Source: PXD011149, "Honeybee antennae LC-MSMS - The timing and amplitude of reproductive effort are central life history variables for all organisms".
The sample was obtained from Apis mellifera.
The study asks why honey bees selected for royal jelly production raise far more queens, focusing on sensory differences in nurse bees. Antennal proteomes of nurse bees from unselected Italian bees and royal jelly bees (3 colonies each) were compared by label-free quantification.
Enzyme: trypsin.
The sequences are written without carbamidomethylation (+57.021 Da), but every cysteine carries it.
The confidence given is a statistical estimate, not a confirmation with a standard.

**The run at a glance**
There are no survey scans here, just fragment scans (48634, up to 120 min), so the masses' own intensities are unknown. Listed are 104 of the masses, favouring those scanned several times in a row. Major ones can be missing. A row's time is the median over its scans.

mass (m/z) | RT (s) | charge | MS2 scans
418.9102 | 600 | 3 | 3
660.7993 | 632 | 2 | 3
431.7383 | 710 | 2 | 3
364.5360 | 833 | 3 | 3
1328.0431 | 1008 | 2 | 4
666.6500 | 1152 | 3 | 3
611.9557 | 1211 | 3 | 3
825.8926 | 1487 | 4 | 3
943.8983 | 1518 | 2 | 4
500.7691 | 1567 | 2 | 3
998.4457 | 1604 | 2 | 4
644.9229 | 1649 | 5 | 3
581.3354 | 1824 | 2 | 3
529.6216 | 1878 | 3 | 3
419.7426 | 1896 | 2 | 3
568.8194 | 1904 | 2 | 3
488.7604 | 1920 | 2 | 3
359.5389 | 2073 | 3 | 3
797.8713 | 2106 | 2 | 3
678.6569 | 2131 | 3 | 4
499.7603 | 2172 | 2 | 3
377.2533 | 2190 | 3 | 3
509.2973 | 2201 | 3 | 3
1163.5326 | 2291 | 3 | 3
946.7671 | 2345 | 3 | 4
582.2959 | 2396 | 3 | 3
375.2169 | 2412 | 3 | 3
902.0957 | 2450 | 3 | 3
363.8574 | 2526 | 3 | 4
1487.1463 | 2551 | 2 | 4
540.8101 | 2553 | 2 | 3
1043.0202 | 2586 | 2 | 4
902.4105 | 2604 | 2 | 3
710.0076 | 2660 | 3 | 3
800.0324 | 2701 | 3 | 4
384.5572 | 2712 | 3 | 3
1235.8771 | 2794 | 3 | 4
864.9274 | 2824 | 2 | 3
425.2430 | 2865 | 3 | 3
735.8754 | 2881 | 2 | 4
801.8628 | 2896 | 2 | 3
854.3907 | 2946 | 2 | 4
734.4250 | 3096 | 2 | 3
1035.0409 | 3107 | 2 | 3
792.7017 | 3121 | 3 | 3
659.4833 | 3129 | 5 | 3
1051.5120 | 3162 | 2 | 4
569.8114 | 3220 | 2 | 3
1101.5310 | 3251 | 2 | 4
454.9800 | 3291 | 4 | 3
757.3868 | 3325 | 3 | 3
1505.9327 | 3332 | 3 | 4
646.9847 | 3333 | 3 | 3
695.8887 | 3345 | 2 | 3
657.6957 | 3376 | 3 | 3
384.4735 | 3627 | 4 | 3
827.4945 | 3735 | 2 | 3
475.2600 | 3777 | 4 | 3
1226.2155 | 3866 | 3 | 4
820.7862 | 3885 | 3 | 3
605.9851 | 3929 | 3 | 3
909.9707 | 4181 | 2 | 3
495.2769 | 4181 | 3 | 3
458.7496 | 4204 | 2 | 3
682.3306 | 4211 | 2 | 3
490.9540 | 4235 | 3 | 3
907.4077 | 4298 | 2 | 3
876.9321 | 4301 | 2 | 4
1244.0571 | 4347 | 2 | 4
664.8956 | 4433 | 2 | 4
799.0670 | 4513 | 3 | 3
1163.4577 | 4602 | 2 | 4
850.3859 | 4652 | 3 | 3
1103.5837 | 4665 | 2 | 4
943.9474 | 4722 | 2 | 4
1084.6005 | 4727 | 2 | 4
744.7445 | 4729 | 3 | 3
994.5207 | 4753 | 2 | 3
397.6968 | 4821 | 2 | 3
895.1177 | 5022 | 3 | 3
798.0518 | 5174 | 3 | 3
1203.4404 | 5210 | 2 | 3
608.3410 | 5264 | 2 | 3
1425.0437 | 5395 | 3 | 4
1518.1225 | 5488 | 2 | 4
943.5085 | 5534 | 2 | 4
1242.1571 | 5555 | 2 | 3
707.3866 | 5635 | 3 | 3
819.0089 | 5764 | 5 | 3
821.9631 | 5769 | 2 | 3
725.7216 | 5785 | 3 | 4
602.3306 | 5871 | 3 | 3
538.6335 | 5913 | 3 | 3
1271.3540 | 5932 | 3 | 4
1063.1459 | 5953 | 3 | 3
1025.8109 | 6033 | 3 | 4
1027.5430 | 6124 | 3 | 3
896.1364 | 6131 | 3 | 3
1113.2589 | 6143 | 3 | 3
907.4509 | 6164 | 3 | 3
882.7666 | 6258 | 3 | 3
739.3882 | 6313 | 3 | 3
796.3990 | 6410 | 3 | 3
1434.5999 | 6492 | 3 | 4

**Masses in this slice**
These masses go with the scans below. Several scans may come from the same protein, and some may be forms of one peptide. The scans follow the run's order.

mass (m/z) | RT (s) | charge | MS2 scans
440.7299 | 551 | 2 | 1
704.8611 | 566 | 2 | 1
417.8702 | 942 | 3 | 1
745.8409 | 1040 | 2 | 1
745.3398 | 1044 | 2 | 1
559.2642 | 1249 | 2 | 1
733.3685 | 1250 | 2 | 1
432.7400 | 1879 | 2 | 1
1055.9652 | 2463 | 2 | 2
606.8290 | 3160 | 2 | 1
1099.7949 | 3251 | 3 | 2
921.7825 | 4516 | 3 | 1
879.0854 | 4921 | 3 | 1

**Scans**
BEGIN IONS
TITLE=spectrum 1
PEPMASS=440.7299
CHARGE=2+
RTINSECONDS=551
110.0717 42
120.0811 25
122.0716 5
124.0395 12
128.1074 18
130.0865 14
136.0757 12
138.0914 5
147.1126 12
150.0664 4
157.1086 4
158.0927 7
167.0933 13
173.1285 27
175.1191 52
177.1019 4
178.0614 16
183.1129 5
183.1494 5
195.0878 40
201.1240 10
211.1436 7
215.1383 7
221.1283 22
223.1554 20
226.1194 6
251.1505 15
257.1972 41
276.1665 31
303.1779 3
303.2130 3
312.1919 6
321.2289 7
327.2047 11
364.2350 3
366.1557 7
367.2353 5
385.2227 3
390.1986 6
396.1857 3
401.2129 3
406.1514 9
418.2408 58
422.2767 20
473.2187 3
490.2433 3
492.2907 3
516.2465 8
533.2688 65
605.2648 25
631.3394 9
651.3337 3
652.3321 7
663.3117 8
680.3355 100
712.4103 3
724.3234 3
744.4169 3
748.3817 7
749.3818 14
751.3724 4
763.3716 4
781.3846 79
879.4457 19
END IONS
What each peak is:
  175.1191 y1 +R
  418.2408 y3 +KD
  533.2688 y4 +D
  680.3355 y5 +F
  781.3846 y6 +T
  201.1240 b2 +VT
  157.1086 y1-18
  158.0927 y1-17
  401.2129 y3-17
  516.2465 y4-17
  663.3117 y5-17
  763.3716 y6-18
  183.1129 b2-18
  173.1285 a2
  120.0811 Imm-F
Peptide call: VTFDKDR
Est. probability: 0.99

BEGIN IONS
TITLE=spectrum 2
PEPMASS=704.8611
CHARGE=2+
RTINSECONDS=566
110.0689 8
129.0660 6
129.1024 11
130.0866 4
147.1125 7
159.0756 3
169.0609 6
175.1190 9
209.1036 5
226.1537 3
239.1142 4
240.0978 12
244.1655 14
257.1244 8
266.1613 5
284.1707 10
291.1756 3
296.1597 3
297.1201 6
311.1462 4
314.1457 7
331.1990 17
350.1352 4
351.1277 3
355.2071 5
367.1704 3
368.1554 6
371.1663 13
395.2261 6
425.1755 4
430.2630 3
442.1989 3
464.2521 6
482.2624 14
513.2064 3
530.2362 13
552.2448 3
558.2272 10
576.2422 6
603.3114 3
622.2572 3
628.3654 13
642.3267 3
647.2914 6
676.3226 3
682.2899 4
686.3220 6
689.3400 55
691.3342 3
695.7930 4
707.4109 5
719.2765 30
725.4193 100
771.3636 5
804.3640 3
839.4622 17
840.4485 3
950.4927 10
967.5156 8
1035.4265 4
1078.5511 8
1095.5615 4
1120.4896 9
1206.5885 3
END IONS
What each peak is:
  147.1125 y1 +K
  244.1655 y2 +P
  331.1990 y3 +S
  430.2630 y4 +V
  628.3654 y6 +PT
  725.4193 y7 +P
  839.4622 y8 +N
  967.5156 y9 +Q
  314.1457 b3 +GQQ
  442.1989 b4 +Q
  129.1024 y1-18
  130.0866 y1-17
  226.1537 y2-18
  707.4109 y7-18
  950.4927 y9-17
  1078.5511 y10-17
  603.3114 y11-18(2+)
  169.0609 b2-17
  297.1201 b3-17
  425.1755 b4-17
  552.2448 b5-18
  257.1244 internal-QQ
  296.1597 internal-PPT
  371.1663 internal-QQN
  395.2261 internal-PPTV
  482.2624 internal-PPTVS
Peptide call: GQQQQNPPTVSPK
Est. probability: 0.99

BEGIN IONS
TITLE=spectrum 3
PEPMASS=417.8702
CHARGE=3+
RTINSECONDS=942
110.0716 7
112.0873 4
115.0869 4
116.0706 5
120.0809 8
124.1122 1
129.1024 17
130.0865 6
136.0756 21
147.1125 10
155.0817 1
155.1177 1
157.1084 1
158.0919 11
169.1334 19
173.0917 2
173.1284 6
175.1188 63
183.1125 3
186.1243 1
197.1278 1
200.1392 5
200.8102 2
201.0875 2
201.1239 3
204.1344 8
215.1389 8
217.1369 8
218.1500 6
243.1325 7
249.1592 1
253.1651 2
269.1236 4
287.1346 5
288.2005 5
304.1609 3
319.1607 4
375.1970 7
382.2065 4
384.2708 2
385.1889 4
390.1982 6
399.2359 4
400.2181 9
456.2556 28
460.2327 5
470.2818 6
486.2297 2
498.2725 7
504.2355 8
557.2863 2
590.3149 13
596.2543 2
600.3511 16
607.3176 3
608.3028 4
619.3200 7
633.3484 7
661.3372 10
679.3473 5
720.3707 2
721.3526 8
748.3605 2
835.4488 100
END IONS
What each peak is:
  175.1188 y1 +R
  304.1609 y2 +E
  375.1970 y3 +A
  504.2355 y4 +E
  456.2556 b4
  619.3200 b5 +Y
  748.3605 b6 +E
  157.1084 y1-18
  158.0919 y1-17
  287.1346 y2-17
  486.2297 y4-18
  253.1651 b2-17
  720.3707 a6
  112.0873 Imm-R-17
  136.0756 Imm-Y
Peptide call: LRADYEEAER
Est. probability: 0.99

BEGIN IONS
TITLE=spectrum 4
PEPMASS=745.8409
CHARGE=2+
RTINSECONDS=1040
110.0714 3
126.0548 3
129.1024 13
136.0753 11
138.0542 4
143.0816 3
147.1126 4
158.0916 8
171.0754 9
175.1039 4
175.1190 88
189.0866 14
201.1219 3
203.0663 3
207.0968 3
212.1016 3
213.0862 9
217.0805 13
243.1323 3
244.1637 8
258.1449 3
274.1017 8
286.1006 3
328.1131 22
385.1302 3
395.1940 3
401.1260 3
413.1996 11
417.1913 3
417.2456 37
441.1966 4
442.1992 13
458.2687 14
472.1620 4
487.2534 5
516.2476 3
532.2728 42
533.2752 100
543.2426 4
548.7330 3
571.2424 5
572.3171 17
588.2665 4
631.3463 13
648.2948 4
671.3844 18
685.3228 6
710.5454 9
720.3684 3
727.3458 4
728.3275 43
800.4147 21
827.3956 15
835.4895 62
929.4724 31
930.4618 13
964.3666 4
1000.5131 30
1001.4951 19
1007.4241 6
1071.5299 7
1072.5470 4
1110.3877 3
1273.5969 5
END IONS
What each peak is:
  175.1190 y1 +R
  458.2687 y4 +PVS
  572.3171 y5 +N
  671.3844 y6 +V
  800.4147 y7 +E
  929.4724 y8 +E
  1000.5131 y9 +A
  1071.5299 y10 +A
  1273.5969 y12 +SD
  217.0805 b2 +SE
  158.0916 y1-17
  286.1006 b3-18
  401.1260 b4-18
  472.1620 b5-18
  189.0866 a2
  274.1017 internal-SDA
Peptide call: SESDAAEEVNPVSR via the M+1 peak
Est. probability: 0.99

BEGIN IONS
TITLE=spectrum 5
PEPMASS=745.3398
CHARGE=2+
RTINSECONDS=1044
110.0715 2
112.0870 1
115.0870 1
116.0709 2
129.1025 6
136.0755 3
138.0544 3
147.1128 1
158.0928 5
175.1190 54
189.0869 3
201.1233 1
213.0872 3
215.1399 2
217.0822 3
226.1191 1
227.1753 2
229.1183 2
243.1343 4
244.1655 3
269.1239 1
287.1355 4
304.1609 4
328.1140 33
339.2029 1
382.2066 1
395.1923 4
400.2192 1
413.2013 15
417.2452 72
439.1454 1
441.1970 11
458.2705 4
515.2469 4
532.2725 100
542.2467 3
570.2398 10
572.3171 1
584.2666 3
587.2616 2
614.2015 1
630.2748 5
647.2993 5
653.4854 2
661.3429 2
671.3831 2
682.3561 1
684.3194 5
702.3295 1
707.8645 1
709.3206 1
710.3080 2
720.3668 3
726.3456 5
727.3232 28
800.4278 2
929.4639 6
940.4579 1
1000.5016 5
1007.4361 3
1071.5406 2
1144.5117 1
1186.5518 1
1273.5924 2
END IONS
What each peak is:
  175.1190 y1 +R
  458.2705 y4 +PVS
  572.3171 y5 +N
  671.3831 y6 +V
  800.4278 y7 +E
  929.4639 y8 +E
  1000.5016 y9 +A
  1071.5406 y10 +A
  1186.5518 y11 +D
  1273.5924 y12 +S
  217.0822 b2 +SE
  158.0928 y1-17
  189.0869 a2
  112.0870 Imm-R-17
Peptide call: SESDAAEEVNPVSR
Est. probability: 0.99

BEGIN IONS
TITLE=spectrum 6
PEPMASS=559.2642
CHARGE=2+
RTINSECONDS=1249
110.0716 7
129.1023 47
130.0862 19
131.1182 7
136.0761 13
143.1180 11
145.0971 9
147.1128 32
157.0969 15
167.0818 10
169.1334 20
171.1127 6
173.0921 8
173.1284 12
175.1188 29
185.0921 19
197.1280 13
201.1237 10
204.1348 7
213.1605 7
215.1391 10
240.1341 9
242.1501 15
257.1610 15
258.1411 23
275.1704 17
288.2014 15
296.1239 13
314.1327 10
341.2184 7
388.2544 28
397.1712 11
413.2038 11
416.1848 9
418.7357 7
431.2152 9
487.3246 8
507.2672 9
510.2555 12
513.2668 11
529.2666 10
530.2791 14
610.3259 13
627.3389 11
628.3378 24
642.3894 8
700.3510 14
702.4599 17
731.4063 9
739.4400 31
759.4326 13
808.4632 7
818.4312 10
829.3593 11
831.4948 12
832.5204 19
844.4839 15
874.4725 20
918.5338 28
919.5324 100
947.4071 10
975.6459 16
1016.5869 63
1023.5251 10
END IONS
What each peak is:
  175.1188 y1 +R
  700.3510 y6
  947.4071 y8 +SC
  171.1127 b2 +GL
  258.1411 b3 +S
  240.1341 b3-18
  143.1180 a2
Peptide call: GLSCWNGPAR
Est. probability: 0.90

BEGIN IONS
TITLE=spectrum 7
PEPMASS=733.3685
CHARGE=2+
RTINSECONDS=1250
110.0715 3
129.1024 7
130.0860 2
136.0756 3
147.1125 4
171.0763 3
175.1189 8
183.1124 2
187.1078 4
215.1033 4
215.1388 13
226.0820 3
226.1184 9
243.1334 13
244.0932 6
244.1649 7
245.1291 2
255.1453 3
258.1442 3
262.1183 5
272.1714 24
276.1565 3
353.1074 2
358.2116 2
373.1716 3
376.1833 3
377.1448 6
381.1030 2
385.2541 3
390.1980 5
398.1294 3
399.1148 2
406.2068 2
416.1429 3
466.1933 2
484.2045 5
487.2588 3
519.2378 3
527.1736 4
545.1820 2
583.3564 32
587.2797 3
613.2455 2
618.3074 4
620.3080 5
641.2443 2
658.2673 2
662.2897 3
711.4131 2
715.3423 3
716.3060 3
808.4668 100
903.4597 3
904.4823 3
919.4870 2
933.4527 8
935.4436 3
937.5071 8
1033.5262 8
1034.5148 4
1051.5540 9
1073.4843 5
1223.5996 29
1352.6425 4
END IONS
What each peak is:
  175.1189 y1 +R
  272.1714 y2 +P
  385.2541 y3 +I
  583.3564 y5 +PT
  711.4131 y6 +Q
  808.4668 y7 +P
  937.5071 y8 +E
  1051.5540 y9 +N
  1223.5996 y11 +GD
  1352.6425 y12 +E
  243.1334 b2 +IE
  658.2673 b6
  255.1453 y2-17
  641.2443 b6-17
  215.1388 a2
  226.0820 internal-NE-18
  226.1184 internal-PQ
  244.0932 internal-NE
  416.1429 internal-EGDN
Peptide call: IEGDNEPQPTIPR
Est. probability: 0.99

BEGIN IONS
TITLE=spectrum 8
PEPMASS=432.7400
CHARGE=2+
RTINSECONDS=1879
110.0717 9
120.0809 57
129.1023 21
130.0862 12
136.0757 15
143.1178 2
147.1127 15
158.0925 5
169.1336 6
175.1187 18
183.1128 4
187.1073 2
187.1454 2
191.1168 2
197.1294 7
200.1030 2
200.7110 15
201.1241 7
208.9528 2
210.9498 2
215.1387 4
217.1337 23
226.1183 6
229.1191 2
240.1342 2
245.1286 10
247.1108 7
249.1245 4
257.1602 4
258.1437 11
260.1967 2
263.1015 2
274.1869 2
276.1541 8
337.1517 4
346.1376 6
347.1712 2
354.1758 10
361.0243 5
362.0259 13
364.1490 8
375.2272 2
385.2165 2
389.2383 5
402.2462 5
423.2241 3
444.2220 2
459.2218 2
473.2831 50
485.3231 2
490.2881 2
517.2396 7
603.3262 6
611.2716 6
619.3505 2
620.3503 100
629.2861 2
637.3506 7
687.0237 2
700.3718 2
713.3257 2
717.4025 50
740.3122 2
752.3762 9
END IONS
What each peak is:
  175.1187 y1 +R
  274.1869 y2 +V
  402.2462 y3 +Q
  473.2831 y4 +A
  620.3503 y5 +F
  717.4025 y6 +P
  245.1286 b2 +FP
  158.0925 y1-17
  257.1602 y2-17
  385.2165 y3-17
  603.3262 y5-17
  700.3718 y6-17
  217.1337 a2
  200.1030 internal-AQ
  347.1712 internal-FAQ
  444.2220 internal-PFAQ
  120.0809 Imm-F
Peptide call: FPFAQVR
Est. probability: 0.99

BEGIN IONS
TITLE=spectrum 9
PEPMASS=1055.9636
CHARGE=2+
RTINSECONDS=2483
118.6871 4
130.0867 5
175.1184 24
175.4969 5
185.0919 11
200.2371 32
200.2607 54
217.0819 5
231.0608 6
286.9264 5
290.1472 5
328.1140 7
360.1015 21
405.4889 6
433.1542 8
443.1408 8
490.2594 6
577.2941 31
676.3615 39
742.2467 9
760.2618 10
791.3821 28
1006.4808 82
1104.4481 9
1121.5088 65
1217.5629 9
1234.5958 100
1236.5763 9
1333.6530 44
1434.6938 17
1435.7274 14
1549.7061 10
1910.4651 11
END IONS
What each peak is:
  175.1184 y1 +R
  290.1472 y2 +D
  490.2594 y4 +SI
  577.2941 y5 +S
  676.3615 y6 +V
  791.3821 y7 +D
  1006.4808 y9 +SQ
  1121.5088 y10 +D
  1234.5958 y11 +L
  1333.6530 y12 +V
  1434.6938 y13 +T
  1549.7061 y14 +D
  433.1542 b4
  1217.5629 y11-17
  185.0919 b2-18
  760.2618 b7-18
  217.0819 internal-TD
  231.0608 internal-DD
  360.1015 internal-DDE
Peptide call: TTDDEDTVLDSQDVSSIDR
Est. probability: 0.99

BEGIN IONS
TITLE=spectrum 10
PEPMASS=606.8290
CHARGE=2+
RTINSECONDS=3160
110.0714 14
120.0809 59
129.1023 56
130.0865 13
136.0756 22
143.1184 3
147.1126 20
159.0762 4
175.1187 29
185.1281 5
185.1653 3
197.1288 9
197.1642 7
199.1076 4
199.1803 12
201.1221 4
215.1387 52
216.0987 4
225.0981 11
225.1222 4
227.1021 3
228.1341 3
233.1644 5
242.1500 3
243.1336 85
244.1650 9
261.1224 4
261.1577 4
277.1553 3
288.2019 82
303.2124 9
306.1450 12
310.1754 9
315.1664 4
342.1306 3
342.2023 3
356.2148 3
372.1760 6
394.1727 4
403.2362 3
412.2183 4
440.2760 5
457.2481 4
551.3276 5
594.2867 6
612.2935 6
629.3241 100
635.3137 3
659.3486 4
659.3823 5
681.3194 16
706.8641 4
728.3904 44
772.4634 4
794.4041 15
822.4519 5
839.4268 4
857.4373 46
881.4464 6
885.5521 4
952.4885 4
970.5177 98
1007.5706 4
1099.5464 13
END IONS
What each peak is:
  175.1187 y1 +R
  288.2019 y2 +L
  629.3241 y5 +PED
  315.1664 y5(2+)
  728.3904 y6 +V
  857.4373 y7 +E
  970.5177 y8 +I
  1099.5464 y9 +E
  243.1336 b2 +IE
  356.2148 b3 +I
  612.2935 y5-17
  839.4268 y7-18
  225.1222 b2-18
  215.1387 a2
  197.1288 internal-VP
  199.1076 internal-PE-28
  227.1021 internal-PE
  342.1306 internal-PED
  342.2023 internal-IEV
  372.1760 internal-EIE
Peptide call: IEIEVPEDLR
Est. probability: 0.99

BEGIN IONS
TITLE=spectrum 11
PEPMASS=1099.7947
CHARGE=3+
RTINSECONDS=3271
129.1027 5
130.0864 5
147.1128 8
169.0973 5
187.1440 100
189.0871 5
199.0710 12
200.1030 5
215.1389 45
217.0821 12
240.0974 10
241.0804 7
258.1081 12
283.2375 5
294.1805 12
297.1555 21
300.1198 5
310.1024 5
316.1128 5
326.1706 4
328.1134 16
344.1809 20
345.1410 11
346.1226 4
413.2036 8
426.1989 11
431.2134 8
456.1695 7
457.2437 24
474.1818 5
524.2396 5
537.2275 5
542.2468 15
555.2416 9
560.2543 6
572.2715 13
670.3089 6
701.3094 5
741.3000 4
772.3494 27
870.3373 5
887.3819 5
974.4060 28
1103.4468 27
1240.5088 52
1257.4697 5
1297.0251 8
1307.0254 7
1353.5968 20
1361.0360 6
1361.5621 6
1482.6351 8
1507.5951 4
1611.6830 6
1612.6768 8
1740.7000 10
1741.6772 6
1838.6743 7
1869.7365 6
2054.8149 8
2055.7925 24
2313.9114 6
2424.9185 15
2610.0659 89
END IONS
What each peak is:
  147.1128 y1 +K
  294.1805 y2 +F
  457.2437 y3 +Y
  572.2715 y4 +D
  701.3094 y5 +E
  772.3494 y6 +A
  887.3819 y7 +D
  974.4060 y8 +S
  1103.4468 y9 +E
  1240.5088 y10 +H
  1353.5968 y11 +L
  1482.6351 y12 +E
  1611.6830 y13 +E
  1740.7000 y14 +E
  2313.9114 y19
  2610.0659 y22 +PAQ
  215.1389 b2 +TI
  344.1809 b3 +E
  431.2134 b4 +S
  560.2543 b5 +E
  129.1027 y1-18
  130.0864 y1-17
  555.2416 y4-17
  870.3373 y7-17
  2424.9185 y20-17
  1297.0251 y22-17(2+)
  1361.0360 y23-17(2+)
  326.1706 b3-18
  413.2036 b4-18
  542.2468 b5-18
  670.3089 b6-18
  187.1440 a2
  169.0973 internal-PA
  189.0871 internal-ES-28
  199.0710 internal-ES-18
  200.1030 internal-AQ
  217.0821 internal-ES
  240.0974 internal-EQ-18
  258.1081 internal-EQ
  297.1555 internal-QPA
  316.1128 internal-EEG
  328.1134 internal-ESE-18
  345.1410 internal-SEQ
  346.1226 internal-ESE
  426.1989 internal-EQPA
  474.1818 internal-ESEQ
  1612.6768 y13 M+1
Peptide call: TIESEQPAQEEGEEEEELHESDAEDYFK
Est. probability: 0.99

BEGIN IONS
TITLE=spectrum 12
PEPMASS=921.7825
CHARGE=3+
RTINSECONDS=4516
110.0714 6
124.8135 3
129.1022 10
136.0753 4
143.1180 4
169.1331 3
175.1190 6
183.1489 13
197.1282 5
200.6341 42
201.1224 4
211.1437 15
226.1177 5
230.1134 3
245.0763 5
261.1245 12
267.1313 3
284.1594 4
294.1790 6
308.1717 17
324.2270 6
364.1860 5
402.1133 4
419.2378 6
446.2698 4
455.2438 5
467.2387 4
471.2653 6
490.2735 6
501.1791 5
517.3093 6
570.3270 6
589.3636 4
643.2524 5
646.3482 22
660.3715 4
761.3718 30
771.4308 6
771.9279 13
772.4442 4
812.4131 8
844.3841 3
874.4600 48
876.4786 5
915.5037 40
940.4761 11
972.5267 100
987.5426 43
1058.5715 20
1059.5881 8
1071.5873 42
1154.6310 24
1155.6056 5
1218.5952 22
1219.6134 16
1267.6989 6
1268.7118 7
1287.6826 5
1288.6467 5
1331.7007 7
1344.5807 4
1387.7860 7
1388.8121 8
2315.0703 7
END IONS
What each peak is:
  175.1190 y1 +R
  446.2698 y4 +TVA
  517.3093 y5 +A
  646.3482 y6 +E
  761.3718 y7 +D
  874.4600 y8 +I
  987.5426 y9 +L
  1058.5715 y10 +A
  1287.6826 y12 +TQ
  812.4131 b7
  940.4761 b8 +Q
  844.3841 b14-18(2+)
  136.0753 Imm-Y
Peptide call: KTEEPQVQYDEETQALIDEATVAR
Est. probability: 0.90
Apparently also in the isolation window: LSTPIIM(+15.99)VGPGTGIAPFR, charge 2, m/z 922.01; its peaks: b2 201.1224, y3 419.2378, y4 490.2735, y9 915.5037, y10 972.5267, y11 1071.5873, y13 1331.7007

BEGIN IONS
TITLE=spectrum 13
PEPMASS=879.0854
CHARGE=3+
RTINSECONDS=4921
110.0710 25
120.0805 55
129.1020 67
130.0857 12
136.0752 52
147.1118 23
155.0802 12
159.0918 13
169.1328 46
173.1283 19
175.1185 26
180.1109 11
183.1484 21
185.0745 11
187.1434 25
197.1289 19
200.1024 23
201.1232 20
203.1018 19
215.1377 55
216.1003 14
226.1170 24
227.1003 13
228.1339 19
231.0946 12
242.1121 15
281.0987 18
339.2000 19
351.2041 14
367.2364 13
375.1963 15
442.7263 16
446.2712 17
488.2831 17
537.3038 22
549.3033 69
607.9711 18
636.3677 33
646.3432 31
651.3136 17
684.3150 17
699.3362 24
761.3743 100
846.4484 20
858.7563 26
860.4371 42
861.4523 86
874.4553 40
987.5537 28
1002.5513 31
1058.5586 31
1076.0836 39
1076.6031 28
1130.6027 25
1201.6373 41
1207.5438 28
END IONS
Against scan 12, the neutral mass is about 128.09 Da lighter. Recurring here: scan 12's y1, y4, y6, y7, y8, y9 and y10. Moved by the same mass: scan 12's b7 to 684.3150 (b6 here).
What each peak is:
  175.1185 y1 +R
  446.2712 y4 +TVA
  646.3432 y6 +EA
  761.3743 y7 +D
  874.4553 y8 +I
  987.5537 y9 +L
  1058.5586 y10 +A
  231.0946 b2 +TE
  684.3150 b6
  203.1018 a2
  136.0752 Imm-Y
Peptide call: TEEPQVQYDEETQALIDEATVAR
Est. probability: 0.90

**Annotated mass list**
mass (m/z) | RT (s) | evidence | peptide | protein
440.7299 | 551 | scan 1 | VTFDKDR | Glucosidase 2 subunit beta (A0A7M7TFY7)
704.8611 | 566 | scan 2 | GQQQQNPPTVSPK | Double-stranded RNA-binding protein Staufen homolog 2 isoform X1 (A0A7M7GS10)
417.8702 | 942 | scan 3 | LRADYEEAER | Glucosidase 2 subunit beta (A0A7M7TFY7)
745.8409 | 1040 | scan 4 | SESDAAEEVNPVSR via the M+1 peak | Double-stranded RNA-binding protein Staufen homolog 2 isoform X1 (A0A7M7GS10)
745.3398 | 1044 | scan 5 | SESDAAEEVNPVSR | Double-stranded RNA-binding protein Staufen homolog 2 isoform X1 (A0A7M7GS10)
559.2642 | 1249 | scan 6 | GLSCWNGPAR | Glucosidase 2 subunit beta (A0A7M7TFY7)
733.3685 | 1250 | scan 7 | IEGDNEPQPTIPR | Synaptic functional regulator FMR1 isoform X1 (A0A7M7GVB9)
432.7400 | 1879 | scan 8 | FPFAQVR | Synaptic functional regulator FMR1 isoform X1 (A0A7M7GVB9)
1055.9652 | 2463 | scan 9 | TTDDEDTVLDSQDVSSIDR | Synaptic functional regulator FMR1 isoform X1 (A0A7M7GVB9)
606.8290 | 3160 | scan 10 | IEIEVPEDLR | Synaptic functional regulator FMR1 isoform X1 (A0A7M7GVB9)
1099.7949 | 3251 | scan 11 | TIESEQPAQEEGEEEEELHESDAEDYFK | Glucosidase 2 subunit beta (A0A7M7TFY7)
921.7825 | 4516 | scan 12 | KTEEPQVQYDEETQALIDEATVAR | Glucosidase 2 subunit beta (A0A7M7TFY7)
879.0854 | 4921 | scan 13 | TEEPQVQYDEETQALIDEATVAR | Glucosidase 2 subunit beta (A0A7M7TFY7)

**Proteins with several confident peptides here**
- Scans 1, 3, 6, 11, 12 and 13: 6 peptides of Glucosidase 2 subunit beta (552747, A0A7M7TFY7). These scans cover residues 173-182, 207-234, 253-259, 352-375 and 469-478 of its 526 residues.
- Scans 2, 4 and 5: 2 peptides of Double-stranded RNA-binding protein Staufen homolog 2 isoform X1 (LOC551666, A0A7M7GS10). These scans cover residues 508-521 and 667-679 of its 785 residues.
- Scans 7, 8, 9 and 10: 4 peptides of Synaptic functional regulator FMR1 isoform X1 (410580, A0A7M7GVB9). These scans cover residues 42-48, 129-138, 343-355 and 510-528 of its 621 residues.